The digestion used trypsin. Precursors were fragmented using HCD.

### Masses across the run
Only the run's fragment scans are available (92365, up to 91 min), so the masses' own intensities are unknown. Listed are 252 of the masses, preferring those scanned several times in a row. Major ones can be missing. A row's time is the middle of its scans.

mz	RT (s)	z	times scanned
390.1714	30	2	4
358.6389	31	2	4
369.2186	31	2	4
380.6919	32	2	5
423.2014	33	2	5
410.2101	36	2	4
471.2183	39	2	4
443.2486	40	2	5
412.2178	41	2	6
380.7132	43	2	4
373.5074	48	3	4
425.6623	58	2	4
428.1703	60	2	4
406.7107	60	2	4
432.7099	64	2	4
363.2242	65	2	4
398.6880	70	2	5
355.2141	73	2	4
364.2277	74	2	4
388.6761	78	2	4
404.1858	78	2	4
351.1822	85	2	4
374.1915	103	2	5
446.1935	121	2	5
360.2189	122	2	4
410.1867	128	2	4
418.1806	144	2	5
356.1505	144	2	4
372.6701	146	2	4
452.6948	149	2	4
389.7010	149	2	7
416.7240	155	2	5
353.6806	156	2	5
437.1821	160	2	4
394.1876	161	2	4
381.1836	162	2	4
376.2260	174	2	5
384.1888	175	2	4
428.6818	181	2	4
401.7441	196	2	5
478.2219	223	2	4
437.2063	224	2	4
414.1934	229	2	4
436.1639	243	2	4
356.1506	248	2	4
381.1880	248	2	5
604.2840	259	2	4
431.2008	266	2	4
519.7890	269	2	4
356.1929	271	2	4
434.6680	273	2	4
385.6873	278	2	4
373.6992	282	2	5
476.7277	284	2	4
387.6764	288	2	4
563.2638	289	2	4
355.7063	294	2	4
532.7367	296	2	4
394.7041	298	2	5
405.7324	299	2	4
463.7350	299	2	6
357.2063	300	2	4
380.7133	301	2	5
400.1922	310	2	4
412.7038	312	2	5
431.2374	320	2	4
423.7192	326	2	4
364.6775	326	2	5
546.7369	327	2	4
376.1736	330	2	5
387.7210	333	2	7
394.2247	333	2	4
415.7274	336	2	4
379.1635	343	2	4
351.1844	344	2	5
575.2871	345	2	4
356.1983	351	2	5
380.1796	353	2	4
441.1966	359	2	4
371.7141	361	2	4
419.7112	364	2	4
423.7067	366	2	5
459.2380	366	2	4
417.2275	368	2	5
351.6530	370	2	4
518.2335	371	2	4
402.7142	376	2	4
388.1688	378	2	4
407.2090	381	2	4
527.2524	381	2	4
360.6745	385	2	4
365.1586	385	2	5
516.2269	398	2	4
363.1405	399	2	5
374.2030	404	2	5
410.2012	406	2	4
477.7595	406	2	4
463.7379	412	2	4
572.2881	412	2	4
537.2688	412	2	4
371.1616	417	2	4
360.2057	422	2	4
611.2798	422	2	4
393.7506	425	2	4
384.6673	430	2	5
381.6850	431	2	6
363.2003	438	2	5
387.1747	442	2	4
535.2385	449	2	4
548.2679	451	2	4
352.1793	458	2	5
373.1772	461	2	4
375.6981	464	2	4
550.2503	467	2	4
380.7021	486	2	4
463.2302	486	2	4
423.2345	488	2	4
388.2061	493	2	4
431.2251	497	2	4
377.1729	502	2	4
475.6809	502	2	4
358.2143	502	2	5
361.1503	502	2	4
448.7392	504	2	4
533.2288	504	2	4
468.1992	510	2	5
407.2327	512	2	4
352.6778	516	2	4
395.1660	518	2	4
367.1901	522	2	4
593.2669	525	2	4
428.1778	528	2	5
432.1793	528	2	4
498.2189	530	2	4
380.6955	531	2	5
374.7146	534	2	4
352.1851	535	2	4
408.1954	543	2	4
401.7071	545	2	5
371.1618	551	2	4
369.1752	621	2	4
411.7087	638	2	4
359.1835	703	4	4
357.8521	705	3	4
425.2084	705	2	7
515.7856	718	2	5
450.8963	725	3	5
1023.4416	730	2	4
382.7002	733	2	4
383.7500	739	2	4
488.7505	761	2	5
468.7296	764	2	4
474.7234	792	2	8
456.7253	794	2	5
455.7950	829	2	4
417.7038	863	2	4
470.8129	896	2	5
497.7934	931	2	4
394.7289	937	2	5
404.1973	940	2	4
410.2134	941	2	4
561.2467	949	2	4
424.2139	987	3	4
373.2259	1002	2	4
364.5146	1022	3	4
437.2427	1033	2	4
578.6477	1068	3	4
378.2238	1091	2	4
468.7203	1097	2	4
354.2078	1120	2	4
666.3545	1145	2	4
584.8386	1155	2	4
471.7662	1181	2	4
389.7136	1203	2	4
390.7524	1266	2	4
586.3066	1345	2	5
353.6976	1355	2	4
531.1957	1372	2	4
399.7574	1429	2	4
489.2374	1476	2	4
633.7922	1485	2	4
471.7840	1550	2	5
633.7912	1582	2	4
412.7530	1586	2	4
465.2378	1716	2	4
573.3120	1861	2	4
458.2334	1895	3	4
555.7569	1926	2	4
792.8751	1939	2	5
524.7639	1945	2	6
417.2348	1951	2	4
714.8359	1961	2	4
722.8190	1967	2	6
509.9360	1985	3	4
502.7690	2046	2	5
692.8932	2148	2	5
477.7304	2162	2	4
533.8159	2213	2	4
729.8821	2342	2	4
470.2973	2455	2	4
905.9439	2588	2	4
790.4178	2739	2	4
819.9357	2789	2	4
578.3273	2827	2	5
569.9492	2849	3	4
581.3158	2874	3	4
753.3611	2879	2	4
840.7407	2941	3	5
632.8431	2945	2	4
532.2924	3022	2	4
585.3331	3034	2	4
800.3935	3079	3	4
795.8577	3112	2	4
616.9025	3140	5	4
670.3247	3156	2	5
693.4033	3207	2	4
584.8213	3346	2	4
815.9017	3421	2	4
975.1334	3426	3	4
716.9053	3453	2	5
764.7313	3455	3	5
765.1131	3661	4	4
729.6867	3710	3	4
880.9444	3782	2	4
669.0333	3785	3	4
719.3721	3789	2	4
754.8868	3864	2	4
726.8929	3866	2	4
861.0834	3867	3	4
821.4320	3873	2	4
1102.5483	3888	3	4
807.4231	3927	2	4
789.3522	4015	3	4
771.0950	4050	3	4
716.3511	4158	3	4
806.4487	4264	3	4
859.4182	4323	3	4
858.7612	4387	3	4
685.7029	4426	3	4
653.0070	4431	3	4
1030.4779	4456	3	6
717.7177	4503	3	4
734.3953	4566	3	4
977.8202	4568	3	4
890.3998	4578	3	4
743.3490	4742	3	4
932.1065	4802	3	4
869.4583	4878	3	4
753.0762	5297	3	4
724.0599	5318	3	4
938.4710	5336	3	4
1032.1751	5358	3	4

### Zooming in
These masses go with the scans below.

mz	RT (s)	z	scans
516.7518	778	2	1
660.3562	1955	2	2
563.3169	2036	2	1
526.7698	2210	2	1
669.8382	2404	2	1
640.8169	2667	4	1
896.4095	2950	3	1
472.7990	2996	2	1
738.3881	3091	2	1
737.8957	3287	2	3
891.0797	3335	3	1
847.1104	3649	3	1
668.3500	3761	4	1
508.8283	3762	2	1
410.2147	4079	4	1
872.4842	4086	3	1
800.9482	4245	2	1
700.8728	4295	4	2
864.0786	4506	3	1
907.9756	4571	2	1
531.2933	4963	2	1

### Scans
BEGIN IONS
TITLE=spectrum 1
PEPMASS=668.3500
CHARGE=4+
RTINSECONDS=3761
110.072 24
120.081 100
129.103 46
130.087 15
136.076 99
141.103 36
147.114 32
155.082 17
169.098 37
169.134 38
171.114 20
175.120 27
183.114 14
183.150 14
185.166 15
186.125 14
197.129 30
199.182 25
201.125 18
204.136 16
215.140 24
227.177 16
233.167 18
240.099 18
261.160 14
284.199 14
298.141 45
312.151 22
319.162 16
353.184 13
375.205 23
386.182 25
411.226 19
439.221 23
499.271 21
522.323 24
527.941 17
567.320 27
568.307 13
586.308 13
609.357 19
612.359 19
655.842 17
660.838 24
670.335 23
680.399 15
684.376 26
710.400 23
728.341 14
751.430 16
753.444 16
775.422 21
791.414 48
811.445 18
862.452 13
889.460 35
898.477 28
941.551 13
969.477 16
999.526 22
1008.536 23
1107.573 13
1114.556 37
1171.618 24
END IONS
Peak identities:
147.11  y(1) +K
439.22  y(3) +YE
567.32  y(4) +K
680.40  y(5) +I
751.43  y(6) +A
1008.54  y(8) +EQ
1171.62  y(9) +Y
586.31  y(9)^2
791.41  y(13)^2
527.94  y(13)^3
386.18  b(3) +FTH
499.27  b(4) +I
612.36  b(5) +L
775.42  b(6) +Y
889.46  b(7) +N
129.10  y(1)-H2O
130.09  y(1)-NH3
862.45  y(7)-NH3
1107.57  b(19)-H2O^2
298.14  PAE internal
411.23  PAEL internal
110.07  H immonium
120.08  F immonium
136.08  Y immonium
First choice: FTHILYNLSPAELYEQAIKYEK - very high

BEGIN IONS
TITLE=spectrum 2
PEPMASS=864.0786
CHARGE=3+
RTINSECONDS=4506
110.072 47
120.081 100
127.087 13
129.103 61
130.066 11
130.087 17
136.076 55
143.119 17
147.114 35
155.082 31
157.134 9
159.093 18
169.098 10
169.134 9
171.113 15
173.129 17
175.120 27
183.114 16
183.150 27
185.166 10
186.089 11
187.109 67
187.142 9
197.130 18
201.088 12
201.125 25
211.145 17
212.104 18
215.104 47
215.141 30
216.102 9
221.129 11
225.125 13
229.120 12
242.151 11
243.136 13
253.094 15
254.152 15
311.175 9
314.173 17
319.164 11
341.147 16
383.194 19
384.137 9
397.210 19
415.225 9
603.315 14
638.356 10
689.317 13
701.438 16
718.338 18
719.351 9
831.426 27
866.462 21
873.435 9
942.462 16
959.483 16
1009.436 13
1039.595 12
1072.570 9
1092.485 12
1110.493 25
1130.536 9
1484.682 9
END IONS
Peak identities:
147.11  y(1) +K
689.32  y(5)
873.44  y(7) +AI
1130.54  y(9) +EQ
243.14  b(2) +EI
314.17  b(3) +A
719.35  b(6) +ELY
129.10  y(1)-H2O
130.09  y(1)-NH3
130.07  y(2)-NH3^2
1009.44  y(16)-NH3^2
225.13  b(2)-H2O
215.14  a(2)
136.08  Y immonium
First choice: EIAELYEQEQNLEQAISYYEK - high

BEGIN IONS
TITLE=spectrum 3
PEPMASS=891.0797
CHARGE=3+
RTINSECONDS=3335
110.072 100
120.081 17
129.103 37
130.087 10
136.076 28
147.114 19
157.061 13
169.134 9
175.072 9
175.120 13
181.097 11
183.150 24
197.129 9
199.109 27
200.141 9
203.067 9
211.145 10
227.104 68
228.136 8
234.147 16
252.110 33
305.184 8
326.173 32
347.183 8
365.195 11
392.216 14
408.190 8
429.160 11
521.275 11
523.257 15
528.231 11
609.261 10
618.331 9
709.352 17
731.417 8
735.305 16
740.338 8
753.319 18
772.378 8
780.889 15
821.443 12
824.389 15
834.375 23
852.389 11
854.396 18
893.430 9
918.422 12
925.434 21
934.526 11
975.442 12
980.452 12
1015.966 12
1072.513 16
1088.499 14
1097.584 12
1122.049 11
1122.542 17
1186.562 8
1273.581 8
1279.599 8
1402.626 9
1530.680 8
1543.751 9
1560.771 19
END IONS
Peak identities:
147.11  y(1) +K
305.18  y(3) +GT
392.22  y(4) +S
523.26  y(5) +M
709.35  y(7) +SV
824.39  y(8) +D
925.43  y(9) +T
1088.50  y(10) +Y
1273.58  y(12) +NA
1402.63  y(13) +E
1530.68  y(14) +Q
834.38  y(15)^2 +H
1015.97  y(18)^2 +SYL
1072.51  y(19)^2 +L
1122.05  y(20)^2 +V
1186.56  y(21)^2 +E
203.07  b(2) +SD
429.16  b(4) +PE
528.23  b(5) +V
129.10  y(1)-H2O
130.09  y(1)-NH3
175.07  a(2)
326.17  PEV internal
110.07  H immonium
136.08  Y immonium
1122.54  y(20)^2+i
First choice: SDPEVLSYLHQENAYTDSVMSGTK - very high

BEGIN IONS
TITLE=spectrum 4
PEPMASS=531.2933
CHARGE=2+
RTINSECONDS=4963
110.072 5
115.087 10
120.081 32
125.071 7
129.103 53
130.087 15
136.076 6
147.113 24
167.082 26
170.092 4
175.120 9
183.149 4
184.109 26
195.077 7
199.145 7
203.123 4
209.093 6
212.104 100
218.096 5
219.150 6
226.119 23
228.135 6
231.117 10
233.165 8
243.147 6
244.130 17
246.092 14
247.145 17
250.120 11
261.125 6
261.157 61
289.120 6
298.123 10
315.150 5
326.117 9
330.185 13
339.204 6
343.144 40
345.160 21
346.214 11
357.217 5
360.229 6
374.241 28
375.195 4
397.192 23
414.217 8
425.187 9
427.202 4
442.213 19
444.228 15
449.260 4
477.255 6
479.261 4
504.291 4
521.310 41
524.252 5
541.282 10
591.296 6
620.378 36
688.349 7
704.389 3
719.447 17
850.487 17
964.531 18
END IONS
Peak identities:
147.11  y(1) +K
261.16  y(2) +N
374.24  y(3) +L
521.31  y(4) +F
620.38  y(5) +V
719.45  y(6) +V
360.23  y(6)^2
850.49  y(7) +M
964.53  y(8) +N
212.10  b(2) +PN
343.14  b(3) +M
442.21  b(4) +V
541.28  b(5) +V
688.35  b(6) +F
129.10  y(1)-H2O
130.09  y(1)-NH3
243.15  y(2)-H2O
244.13  y(2)-NH3
357.22  y(3)-NH3
195.08  b(2)-NH3
326.12  b(3)-NH3
425.19  b(4)-NH3
524.25  b(5)-NH3
184.11  a(2)
315.15  a(3)
414.22  a(4)
199.15  VV internal
203.12  MV-CO internal
218.10  NM-CO internal
219.15  VF-CO internal
228.14  LN internal
231.12  MV internal
246.09  NM internal
247.15  VF internal
330.19  MVV internal
345.16  NMV internal
346.21  VVF internal
444.23  NMVV internal
477.26  MVVF internal
120.08  F immonium
First choice: PNMVVFLNK - very high

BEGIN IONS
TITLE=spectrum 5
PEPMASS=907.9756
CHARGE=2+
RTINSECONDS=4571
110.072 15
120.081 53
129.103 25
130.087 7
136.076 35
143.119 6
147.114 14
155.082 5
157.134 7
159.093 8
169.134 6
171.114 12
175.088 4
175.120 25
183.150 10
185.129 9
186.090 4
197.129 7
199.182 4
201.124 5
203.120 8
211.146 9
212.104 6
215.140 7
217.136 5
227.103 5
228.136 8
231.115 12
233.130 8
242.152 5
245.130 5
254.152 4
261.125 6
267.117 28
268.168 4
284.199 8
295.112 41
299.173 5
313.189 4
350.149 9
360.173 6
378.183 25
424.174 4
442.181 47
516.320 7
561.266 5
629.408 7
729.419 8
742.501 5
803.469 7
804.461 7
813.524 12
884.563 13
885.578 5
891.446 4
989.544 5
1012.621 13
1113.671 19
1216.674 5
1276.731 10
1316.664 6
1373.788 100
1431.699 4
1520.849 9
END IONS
Peak identities:
175.12  y(1) +R
516.32  y(4) +LVE
629.41  y(5) +L
813.52  y(7) +AL
884.56  y(8) +A
1012.62  y(9) +Q
1113.67  y(10) +T
1276.73  y(11) +Y
1373.79  y(12) +P
1520.85  y(13) +F
295.11  b(2) +M[Oxidation]F
442.18  b(3) +F
231.12  b(2)-CH4SO
378.18  b(3)-CH4SO
424.17  b(3)-H2O
267.12  a(2)
157.13  AL-CO internal
185.13  AL internal
217.14  FP-CO internal
233.13  PY-CO internal
245.13  FP internal
261.13  PY internal
561.27  PYTQA internal
120.08  F immonium
136.08  Y immonium
First choice: M[Oxidation]FFPYTQAALLLVER - very high

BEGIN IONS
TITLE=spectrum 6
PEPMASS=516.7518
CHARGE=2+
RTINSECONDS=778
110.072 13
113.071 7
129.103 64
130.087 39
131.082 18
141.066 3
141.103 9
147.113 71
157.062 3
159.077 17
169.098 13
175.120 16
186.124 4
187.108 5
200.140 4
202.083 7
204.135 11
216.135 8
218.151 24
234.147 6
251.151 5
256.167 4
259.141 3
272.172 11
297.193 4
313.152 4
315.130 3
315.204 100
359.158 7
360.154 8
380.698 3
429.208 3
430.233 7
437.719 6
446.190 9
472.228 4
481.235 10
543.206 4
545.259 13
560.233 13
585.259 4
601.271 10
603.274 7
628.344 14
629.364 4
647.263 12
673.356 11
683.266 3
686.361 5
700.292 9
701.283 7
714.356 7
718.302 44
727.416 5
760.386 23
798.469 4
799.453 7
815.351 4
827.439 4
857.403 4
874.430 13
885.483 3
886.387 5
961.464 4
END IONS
Peak identities:
147.11  y(1) +K
218.15  y(2) +A
315.20  y(3) +P
430.23  y(4) +D
545.26  y(5) +D
673.36  y(6) +K
760.39  y(7) +S
380.70  y(7)^2
874.43  y(8) +N
437.72  y(8)^2
961.46  y(9) +S
481.24  y(9)^2
159.08  b(2) +AS
360.15  b(4) +NS
603.27  b(6) +KD
718.30  b(7) +D
815.35  b(8) +P
886.39  b(9) +A
129.10  y(1)-H2O
130.09  y(1)-NH3
200.14  y(2)-H2O
297.19  y(3)-H2O
857.40  y(8)-NH3
429.21  y(8)-NH3^2
472.23  y(9)-H2O^2
141.07  b(2)-H2O
700.29  b(7)-H2O
701.28  b(7)-NH3
131.08  a(2)
141.10  PA-CO internal
169.10  PA internal
202.08  SN internal
216.14  SK internal
359.16  KDD internal
446.19  SKDD internal
First choice: ASNSKDDPAK - very high

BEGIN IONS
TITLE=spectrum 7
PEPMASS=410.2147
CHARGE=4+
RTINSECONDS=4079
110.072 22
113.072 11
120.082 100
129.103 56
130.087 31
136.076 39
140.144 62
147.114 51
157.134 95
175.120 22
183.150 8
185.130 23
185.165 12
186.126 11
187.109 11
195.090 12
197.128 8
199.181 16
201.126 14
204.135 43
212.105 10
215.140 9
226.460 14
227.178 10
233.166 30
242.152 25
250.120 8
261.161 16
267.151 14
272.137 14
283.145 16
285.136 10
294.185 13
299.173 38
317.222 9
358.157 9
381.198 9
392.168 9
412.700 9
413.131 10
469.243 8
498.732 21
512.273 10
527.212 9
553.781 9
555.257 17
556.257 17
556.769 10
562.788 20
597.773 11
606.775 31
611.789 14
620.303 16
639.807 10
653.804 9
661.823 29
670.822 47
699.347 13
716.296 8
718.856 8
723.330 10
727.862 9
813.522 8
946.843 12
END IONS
Peak identities:
147.11  y(1) +K
204.14  y(2) +G
317.22  y(3) +L
562.79  y(10)^2
620.30  y(11)^2 +D
670.82  y(12)^2 +T
185.13  b(2) +IA
129.10  y(1)-H2O
130.09  y(1)-NH3
186.13  y(2)-H2O
187.11  y(2)-NH3
553.78  y(10)-H2O^2
611.79  y(11)-NH3^2
661.82  y(12)-H2O^2
718.86  y(13)-NH3^2
157.13  a(2)
First choice: IALTDNSVIEQVLGK and a calcium ion in place of two protons (+37.947 Da), position not fixed by the fragments - high

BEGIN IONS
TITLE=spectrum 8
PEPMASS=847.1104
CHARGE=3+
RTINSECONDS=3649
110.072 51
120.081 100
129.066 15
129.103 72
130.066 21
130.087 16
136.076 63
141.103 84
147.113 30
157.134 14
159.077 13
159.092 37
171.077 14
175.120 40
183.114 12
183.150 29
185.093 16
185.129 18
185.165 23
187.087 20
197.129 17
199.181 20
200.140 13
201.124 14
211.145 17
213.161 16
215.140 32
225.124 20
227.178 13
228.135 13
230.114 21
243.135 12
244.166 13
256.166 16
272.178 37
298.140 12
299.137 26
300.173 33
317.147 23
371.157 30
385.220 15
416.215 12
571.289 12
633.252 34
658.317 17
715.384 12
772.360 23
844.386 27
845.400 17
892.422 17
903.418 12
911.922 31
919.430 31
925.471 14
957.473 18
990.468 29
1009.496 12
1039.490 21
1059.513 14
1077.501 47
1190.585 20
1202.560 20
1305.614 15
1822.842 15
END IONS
Peak identities:
147.11  y(1) +K
844.39  y(7)
957.47  y(8) +L
213.16  b(2) +VL
129.10  y(1)-H2O
130.09  y(1)-NH3
1039.49  y(9)-NH3
925.47  y(16)-NH3^2
185.17  a(2)
136.08  Y immonium
First choice: VLQSMLPIKDEEVVLGQYEGYK selected as M+1 - low

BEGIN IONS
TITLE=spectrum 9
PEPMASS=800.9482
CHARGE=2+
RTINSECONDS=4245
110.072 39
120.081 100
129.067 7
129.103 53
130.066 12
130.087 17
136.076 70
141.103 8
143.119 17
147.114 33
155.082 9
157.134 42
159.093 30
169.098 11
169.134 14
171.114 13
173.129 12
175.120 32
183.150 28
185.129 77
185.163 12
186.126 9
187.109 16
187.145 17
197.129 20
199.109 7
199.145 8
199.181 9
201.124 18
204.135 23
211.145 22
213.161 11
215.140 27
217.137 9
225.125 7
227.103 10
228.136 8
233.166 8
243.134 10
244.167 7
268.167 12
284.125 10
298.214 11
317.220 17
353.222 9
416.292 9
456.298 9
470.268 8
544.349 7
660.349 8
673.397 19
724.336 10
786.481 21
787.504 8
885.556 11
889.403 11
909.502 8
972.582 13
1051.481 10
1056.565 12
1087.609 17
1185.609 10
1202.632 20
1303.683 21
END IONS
Relative to scan 7, this peptide measures about 36.95 Da lighter. Recurring here: that scan's b(2), y(1), y(2) and y(3).
Peak identities:
147.11  y(1) +K
204.14  y(2) +G
317.22  y(3) +L
416.29  y(4) +V
544.35  y(5) +Q
673.40  y(6) +E
786.48  y(7) +I
885.56  y(8) +V
972.58  y(9) +S
1087.61  y(10) +N[Deamidated]
1202.63  y(11) +D
1303.68  y(12) +T
185.13  b(2) +IA
298.21  b(3) +L
1185.61  b(11)
129.10  y(1)-H2O
130.09  y(1)-NH3
186.13  y(2)-H2O
187.11  y(2)-NH3
157.13  a(2)
First choice: IALTDN[Deamidated]SVIEQVLGK - high

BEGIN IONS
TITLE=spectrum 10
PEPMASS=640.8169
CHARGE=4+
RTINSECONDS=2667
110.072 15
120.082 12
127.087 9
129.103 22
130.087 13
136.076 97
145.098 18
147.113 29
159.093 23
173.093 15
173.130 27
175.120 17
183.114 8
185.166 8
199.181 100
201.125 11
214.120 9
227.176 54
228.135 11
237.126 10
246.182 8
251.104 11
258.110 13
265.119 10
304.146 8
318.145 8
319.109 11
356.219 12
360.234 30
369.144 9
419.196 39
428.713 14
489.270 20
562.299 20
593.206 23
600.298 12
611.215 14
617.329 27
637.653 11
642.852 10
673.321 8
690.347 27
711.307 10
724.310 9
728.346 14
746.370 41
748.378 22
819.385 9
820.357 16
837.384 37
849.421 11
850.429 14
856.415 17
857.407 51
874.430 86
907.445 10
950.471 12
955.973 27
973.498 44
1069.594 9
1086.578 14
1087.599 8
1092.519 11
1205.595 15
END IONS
Peak identities:
175.12  y(1) +R
360.23  y(3) +GK
159.09  y(4)^3 +D
562.30  y(5) +S
748.38  y(6) +W
849.42  y(7) +T
1092.52  y(9) +NE
1205.60  y(10) +L
907.45  y(16)^2
955.97  y(17)^2 +P
637.65  y(17)^3
173.09  b(2) +AT
856.42  b(16)^2
318.15  b(3)-H2O
145.10  a(2)
110.07  H immonium
136.08  Y immonium
First choice: ATYSLNPDGTVHVLNETWSDGKR - very high
Probably co-isolated: LLEYGNM[Oxidation]LVQEQENVK, 3+, precursor 641.66. Ions: y(1) 147.11, b(2) 227.18, y(2) 246.18, b(3) 356.22, y(4) 489.27, y(5) 617.33, b(6) 690.35, y(6) 746.37, b(7) 837.38, y(7) 874.43, b(8) 950.47, y(8) 973.50, y(9) 1086.58

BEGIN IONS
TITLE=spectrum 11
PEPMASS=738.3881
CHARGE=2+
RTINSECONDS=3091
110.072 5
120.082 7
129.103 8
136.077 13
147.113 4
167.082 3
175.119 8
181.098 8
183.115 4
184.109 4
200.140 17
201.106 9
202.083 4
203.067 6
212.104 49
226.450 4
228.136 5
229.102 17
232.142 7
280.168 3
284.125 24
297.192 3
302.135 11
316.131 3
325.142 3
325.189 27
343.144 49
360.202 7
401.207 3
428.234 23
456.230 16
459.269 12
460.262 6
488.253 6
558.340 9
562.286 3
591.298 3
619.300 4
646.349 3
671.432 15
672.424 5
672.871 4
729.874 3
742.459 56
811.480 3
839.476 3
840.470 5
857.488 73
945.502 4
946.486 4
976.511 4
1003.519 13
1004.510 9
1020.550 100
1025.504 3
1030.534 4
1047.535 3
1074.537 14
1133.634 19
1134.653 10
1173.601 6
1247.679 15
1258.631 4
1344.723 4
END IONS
Peak identities:
175.12  y(1) +R
232.14  y(2) +G
360.20  y(3) +Q
459.27  y(4) +V
558.34  y(5) +V
671.43  y(6) +L
742.46  y(7) +A
857.49  y(8) +N[Deamidated]
1020.55  y(9) +Y
1133.63  y(10) +I
1247.68  y(11) +N
1344.72  y(12) +P
672.87  y(12)^2
229.10  b(2) +MP
343.14  b(3) +N
456.23  b(4) +I
619.30  b(5) +Y
840.47  y(8)-NH3
1003.52  y(9)-NH3
201.11  a(2)
428.23  a(4)
591.30  a(5)
729.87  p-NH3^2
184.11  PN-CO internal
200.14  NI-CO internal
212.10  PN internal
228.14  NI internal
325.19  PNI internal
488.25  PNIY internal
136.08  Y immonium
First choice: MPNIYN[Deamidated]ALVVQGR - very high

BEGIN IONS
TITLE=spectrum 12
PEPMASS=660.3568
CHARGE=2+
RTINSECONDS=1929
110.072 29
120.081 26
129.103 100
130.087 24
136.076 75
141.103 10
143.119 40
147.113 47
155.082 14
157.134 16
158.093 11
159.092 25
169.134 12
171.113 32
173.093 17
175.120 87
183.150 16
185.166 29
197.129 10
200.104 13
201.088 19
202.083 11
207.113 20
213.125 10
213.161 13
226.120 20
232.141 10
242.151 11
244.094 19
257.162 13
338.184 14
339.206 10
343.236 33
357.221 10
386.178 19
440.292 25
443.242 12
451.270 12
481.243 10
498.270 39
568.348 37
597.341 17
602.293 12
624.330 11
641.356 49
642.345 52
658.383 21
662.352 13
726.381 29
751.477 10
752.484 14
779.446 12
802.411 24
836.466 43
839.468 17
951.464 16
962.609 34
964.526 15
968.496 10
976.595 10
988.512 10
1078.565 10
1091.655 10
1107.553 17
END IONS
Peak identities: no ion series assigned
First choice: none found

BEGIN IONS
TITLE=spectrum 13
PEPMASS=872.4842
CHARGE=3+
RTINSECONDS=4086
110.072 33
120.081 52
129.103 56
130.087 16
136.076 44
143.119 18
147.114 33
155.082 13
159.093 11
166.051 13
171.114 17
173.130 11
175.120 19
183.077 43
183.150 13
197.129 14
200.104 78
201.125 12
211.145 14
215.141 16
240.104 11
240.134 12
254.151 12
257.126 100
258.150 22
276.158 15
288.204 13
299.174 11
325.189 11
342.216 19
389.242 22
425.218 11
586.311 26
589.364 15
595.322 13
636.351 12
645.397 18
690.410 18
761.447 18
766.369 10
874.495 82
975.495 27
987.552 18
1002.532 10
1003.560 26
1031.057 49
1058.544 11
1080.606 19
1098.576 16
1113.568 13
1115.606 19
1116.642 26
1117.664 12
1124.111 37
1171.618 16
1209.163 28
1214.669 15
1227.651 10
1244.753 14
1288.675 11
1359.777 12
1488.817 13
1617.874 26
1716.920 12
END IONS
Peak identities:
147.11  y(1) +K
645.40  y(6)
987.55  y(9) +NEV
1115.61  y(10) +Q
1214.67  y(11) +V
1124.11  y(21)^2
171.11  b(2) +GL
975.50  b(10)
595.32  b(12)^2 +LT
1288.68  b(13) +V
129.10  y(1)-H2O
130.09  y(1)-NH3
1098.58  y(10)-NH3
254.15  b(3)-H2O
1171.62  b(12)-H2O
586.31  b(12)-H2O^2
143.12  a(2)
299.17  GLQ internal
110.07  H immonium
First choice: GLTPHTDPGVLTVLVQNEVTGLQVK - high

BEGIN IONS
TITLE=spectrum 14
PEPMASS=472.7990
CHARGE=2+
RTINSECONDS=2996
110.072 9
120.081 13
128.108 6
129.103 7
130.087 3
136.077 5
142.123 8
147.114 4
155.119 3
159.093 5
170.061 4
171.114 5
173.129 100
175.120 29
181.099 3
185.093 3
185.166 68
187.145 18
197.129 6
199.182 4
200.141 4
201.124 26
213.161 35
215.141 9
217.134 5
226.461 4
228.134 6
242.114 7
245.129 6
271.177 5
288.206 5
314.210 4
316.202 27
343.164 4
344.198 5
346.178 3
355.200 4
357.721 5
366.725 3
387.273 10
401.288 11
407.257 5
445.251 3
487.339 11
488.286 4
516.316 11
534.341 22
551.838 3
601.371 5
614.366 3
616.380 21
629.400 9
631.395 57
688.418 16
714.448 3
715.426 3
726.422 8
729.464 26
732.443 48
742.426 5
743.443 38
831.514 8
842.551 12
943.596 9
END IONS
Peak identities:
175.12  y(1) +R
288.21  y(2) +L
387.27  y(3) +V
534.34  y(4) +F
631.40  y(5) +P
316.20  y(5)^2
732.44  y(6) +T
366.73  y(6)^2
831.51  y(7) +V
213.16  b(2) +LV
314.21  b(3) +T
271.18  y(2)-NH3
614.37  y(5)-NH3
357.72  y(6)-H2O^2
407.26  y(7)-H2O^2
185.17  a(2)
173.13  VT-CO internal
201.12  VT internal
217.13  PF-CO internal
245.13  PF internal
344.20  PFV internal
346.18  TPF internal
120.08  F immonium
First choice: LVTPFVLR - very high
Probably co-isolated: ITVGTTILEALRK, 3+, precursor 472.29. Ions: y(1) 147.11, b(2) 215.14, y(4) 487.34, y(5) 616.38, y(6) 729.46, y(7) 842.55, y(8) 943.60

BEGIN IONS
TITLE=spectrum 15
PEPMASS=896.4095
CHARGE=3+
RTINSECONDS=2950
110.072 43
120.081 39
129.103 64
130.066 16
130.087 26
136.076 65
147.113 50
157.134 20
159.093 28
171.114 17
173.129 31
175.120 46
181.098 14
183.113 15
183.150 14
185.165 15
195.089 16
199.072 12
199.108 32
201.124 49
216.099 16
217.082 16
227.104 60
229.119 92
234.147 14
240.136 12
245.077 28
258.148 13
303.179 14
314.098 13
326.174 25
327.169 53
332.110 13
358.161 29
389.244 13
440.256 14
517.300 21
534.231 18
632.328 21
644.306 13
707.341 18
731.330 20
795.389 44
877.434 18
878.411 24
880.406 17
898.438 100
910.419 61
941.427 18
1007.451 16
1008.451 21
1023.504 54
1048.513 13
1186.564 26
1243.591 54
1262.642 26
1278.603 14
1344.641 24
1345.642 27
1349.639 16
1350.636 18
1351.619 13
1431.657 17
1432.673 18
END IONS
Peak identities:
147.11  y(1) +K
941.43  y(9)
129.10  y(1)-H2O
130.09  y(1)-NH3
707.34  y(7)-H2O
110.07  H immonium
136.08  Y immonium
First choice: SDPEVLSYLHQENAYTDSVM[Oxidation]SGTK - low
Probably co-isolated: LDESTGYIDYDQLEK, 2+, precursor 894.91. Ions: b(2) 229.12, b(3) 358.16, y(4) 517.30, y(5) 632.33, y(6) 795.39, y(7) 910.42, y(8) 1023.50, y(9) 1186.56, y(10) 1243.59, y(12) 1431.66

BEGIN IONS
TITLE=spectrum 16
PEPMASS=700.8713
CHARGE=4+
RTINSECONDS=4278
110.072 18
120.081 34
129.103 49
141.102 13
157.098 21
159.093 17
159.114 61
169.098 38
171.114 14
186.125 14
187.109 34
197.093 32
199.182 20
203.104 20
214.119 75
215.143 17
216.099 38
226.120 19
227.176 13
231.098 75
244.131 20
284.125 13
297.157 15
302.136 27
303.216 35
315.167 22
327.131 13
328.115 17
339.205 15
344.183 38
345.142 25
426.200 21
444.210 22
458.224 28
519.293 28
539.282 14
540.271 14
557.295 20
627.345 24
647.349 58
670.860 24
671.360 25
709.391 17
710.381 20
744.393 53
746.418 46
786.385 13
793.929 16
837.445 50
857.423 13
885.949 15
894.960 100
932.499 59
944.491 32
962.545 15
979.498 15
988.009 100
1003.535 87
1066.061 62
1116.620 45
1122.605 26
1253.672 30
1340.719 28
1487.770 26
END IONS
Peak identities:
303.22  y(2) +RK
519.29  y(4) +TD
647.35  y(5) +Q
746.42  y(6) +V
932.50  y(7) +W
1003.54  y(8) +A
1116.62  y(9) +L
1253.67  y(10) +H
627.35  y(10)^2
1340.72  y(11) +S
670.86  y(11)^2
1487.77  y(12) +F
744.39  y(12)^2
793.93  y(13)^2 +V
837.45  y(14)^2 +S
894.96  y(15)^2 +D
944.49  y(16)^2 +V
988.01  y(17)^2 +S
1066.06  y(19)^2 +GV
1122.61  y(20)^2 +L
214.12  b(2) +VN
315.17  b(3) +T
444.21  b(4) +E
557.30  b(5) +I
129.10  y(1)-H2O
885.95  y(15)-H2O^2
979.50  y(17)-NH3^2
197.09  b(2)-NH3
297.16  b(3)-H2O
426.20  b(4)-H2O
539.28  b(5)-H2O
540.27  b(5)-NH3
709.39  b(7)-H2O
710.38  b(7)-NH3
186.13  a(2)
157.10  GV internal
159.11  VS-CO internal
169.10  VS-H2O internal
171.11  LG internal
187.11  VS internal
199.18  IL-CO internal
203.10  TE-CO internal
216.10  NT internal
226.12  GVS-H2O internal
227.18  IL internal
231.10  TE internal
244.13  GVS internal
284.13  SVD-H2O internal
302.14  SVD internal
327.13  NTE-H2O internal
344.18  TEI internal
345.14  NTE internal
458.22  NTEI internal
110.07  H immonium
120.08  F immonium
159.09  W immonium
671.36  y(11)^2+i
First choice: VNTEILGVSVDSVFSHLAWVQTDRK - very high

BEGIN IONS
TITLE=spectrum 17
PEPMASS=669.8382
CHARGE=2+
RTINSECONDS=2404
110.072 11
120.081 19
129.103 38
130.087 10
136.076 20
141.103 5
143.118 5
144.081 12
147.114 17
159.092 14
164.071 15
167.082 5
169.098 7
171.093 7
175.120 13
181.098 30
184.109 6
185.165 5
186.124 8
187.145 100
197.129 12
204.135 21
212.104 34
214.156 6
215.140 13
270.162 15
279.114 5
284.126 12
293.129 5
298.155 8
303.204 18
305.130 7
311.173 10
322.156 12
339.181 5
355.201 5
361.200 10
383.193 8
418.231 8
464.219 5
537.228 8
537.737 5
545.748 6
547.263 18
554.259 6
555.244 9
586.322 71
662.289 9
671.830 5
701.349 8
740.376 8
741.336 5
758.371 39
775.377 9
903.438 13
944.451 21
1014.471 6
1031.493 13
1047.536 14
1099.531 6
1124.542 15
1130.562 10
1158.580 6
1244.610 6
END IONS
Peak identities:
147.11  y(1) +K
204.14  y(2) +G
303.20  y(3) +V
418.23  y(4) +D
361.20  b(3) +RFG
129.10  y(1)-H2O
130.09  y(1)-NH3
186.12  y(2)-H2O
120.08  F immonium
First choice: RFGGFVADADVGK - very low or QLFSAMVANGDGK selected as M+1 - very low
Different peptides fit this precursor.

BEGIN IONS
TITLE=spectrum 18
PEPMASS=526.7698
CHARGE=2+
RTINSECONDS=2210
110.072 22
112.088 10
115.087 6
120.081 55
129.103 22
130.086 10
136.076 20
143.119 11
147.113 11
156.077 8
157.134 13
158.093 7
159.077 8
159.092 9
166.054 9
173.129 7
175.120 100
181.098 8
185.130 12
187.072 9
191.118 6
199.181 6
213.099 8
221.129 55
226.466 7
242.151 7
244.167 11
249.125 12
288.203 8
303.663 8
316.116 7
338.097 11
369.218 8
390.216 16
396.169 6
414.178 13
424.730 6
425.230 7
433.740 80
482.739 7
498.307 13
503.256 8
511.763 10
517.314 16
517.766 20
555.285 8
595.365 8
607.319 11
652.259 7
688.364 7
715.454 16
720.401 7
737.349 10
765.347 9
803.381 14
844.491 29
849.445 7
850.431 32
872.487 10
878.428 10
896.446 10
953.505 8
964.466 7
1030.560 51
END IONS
Peak identities:
175.12  y(1) +R
288.20  y(2) +I
715.45  y(6)
844.49  y(7) +E
338.10  b(3) +AD[Cation:Na]E
652.26  b(6) +ISN
765.35  b(7) +I
878.43  b(8) +I
158.09  y(1)-NH3
498.31  y(4)-NH3
964.47  y(8)-NH3
482.74  y(8)-NH3^2
737.35  a(7)
850.43  a(8)
517.77  p-H2O^2
112.09  R-NH3 immonium
First choice: ADEISNIIR and a sodium ion in place of a proton (+21.982 Da), position not fixed by the fragments - high

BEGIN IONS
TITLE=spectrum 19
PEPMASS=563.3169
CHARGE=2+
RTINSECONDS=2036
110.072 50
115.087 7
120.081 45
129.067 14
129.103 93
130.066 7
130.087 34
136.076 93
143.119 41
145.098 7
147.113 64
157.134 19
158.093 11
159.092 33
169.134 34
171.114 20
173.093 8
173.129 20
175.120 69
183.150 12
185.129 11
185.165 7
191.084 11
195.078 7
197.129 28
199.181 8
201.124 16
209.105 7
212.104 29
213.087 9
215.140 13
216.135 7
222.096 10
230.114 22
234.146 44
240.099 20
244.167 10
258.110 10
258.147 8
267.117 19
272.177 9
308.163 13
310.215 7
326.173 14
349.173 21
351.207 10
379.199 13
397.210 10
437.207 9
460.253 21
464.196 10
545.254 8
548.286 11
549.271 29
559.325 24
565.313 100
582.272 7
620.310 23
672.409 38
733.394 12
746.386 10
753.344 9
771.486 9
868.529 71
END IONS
Peak identities:
175.12  y(1) +R
460.25  y(4) +VAD
559.33  y(5) +V
672.41  y(6) +L
771.49  y(7) +V
868.53  y(8) +P
258.11  b(2) +QE
158.09  y(1)-NH3
240.10  b(2)-H2O
437.21  b(4)-NH3
230.11  a(2)
308.16  EPV-H2O internal
310.22  PVL internal
326.17  EPV internal
First choice: QEPVLVVADR - very high

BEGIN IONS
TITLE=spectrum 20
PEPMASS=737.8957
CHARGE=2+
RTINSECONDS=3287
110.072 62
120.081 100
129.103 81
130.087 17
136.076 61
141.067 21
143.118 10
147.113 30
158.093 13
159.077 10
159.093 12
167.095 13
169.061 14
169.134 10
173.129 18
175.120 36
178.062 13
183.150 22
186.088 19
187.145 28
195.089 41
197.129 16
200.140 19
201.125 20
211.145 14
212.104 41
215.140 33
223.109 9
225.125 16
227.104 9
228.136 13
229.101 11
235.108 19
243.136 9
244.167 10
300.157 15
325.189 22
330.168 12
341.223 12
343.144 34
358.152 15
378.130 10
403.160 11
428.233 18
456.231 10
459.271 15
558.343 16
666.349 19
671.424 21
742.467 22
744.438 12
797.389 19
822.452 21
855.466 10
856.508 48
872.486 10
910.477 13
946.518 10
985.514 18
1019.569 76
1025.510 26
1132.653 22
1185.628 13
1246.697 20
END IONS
Compared with scan 11, the neutral mass is about 0.98 Da lighter. Recurring here: that scan's b(2), b(3), b(4), y(1), y(4), y(5), y(6) and y(7). Shifted by that mass: that scan's y(8) to 856.51, y(9) to 1019.57, y(10) to 1132.65, y(11) to 1246.70.
Peak identities:
175.12  y(1) +R
459.27  y(4) +VQG
558.34  y(5) +V
671.42  y(6) +L
742.47  y(7) +A
856.51  y(8) +N
1019.57  y(9) +Y
1132.65  y(10) +I
1246.70  y(11) +N
229.10  b(2) +MP
343.14  b(3) +N
456.23  b(4) +I
158.09  y(1)-NH3
428.23  a(4)
325.19  PNI internal
136.08  Y immonium
First choice: MPNIYNALVVQGR - very high
Probably co-isolated: ANDFDLMYEQVK, 2+, precursor 736.84. Ions: y(1) 147.11, b(2) 186.09, y(5) 666.35, y(6) 797.39, y(7) 910.48, y(8) 1025.51

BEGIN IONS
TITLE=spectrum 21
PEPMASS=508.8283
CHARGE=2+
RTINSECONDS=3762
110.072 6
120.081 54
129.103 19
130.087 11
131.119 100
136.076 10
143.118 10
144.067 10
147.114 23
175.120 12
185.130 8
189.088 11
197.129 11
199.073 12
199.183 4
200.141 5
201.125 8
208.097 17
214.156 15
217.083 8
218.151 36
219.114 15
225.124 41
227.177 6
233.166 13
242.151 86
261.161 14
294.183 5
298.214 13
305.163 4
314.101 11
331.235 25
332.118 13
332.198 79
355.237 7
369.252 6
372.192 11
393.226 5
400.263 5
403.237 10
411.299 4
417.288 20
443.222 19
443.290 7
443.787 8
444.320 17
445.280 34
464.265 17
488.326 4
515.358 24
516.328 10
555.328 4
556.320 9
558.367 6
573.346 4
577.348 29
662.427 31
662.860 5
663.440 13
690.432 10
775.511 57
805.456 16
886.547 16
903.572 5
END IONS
Peak identities:
147.11  y(1) +K
218.15  y(2) +A
331.24  y(3) +I
444.32  y(4) +L
515.36  y(5) +A
662.43  y(6) +F
775.51  y(7) +L
903.57  y(8) +Q
242.15  b(2) +LQ
355.24  b(3) +L
573.35  b(5) +FA
129.10  y(1)-H2O
130.09  y(1)-NH3
200.14  y(2)-H2O
201.13  y(2)-NH3
886.55  y(8)-NH3
225.12  b(2)-NH3
555.33  b(5)-H2O
556.32  b(5)-NH3
214.16  a(2)
185.13  AL internal
199.18  LI-CO internal
219.11  FA internal
227.18  LI internal
233.17  LF-CO internal
261.16  LF internal
298.21  ALI internal
332.20  LFA internal
369.25  ALIA internal
445.28  LFAL internal
120.08  F immonium
First choice: LQLFALIAK - very high

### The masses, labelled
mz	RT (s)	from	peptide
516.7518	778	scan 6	ASNSKDDPAK
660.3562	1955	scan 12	no label
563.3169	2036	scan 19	QEPVLVVADR
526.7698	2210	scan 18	ADEISNIIR plus a sodium ion in place of a proton (+21.982 Da), site not determined
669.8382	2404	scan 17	RFGGFVADADVGK (only a guess)
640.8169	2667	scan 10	ATYSLNPDGTVHVLNETWSDGKR
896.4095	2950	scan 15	SDPEVLSYLHQENAYTDSVM[Oxidation]SGTK (uncertain)
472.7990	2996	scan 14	LVTPFVLR
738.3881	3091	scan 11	MPNIYN[Deamidated]ALVVQGR
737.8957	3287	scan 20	MPNIYNALVVQGR
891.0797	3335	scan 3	SDPEVLSYLHQENAYTDSVMSGTK
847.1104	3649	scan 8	VLQSMLPIKDEEVVLGQYEGYK selected as M+1 (uncertain)
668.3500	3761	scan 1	FTHILYNLSPAELYEQAIKYEK
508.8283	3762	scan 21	LQLFALIAK
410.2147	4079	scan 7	IALTDNSVIEQVLGK with a calcium ion in place of two protons (+37.947 Da) (unlocalised)
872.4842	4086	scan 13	GLTPHTDPGVLTVLVQNEVTGLQVK
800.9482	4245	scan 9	IALTDN[Deamidated]SVIEQVLGK
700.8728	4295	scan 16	VNTEILGVSVDSVFSHLAWVQTDRK
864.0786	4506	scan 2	EIAELYEQEQNLEQAISYYEK
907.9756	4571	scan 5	M[Oxidation]FFPYTQAALLLVER
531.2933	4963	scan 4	PNMVVFLNK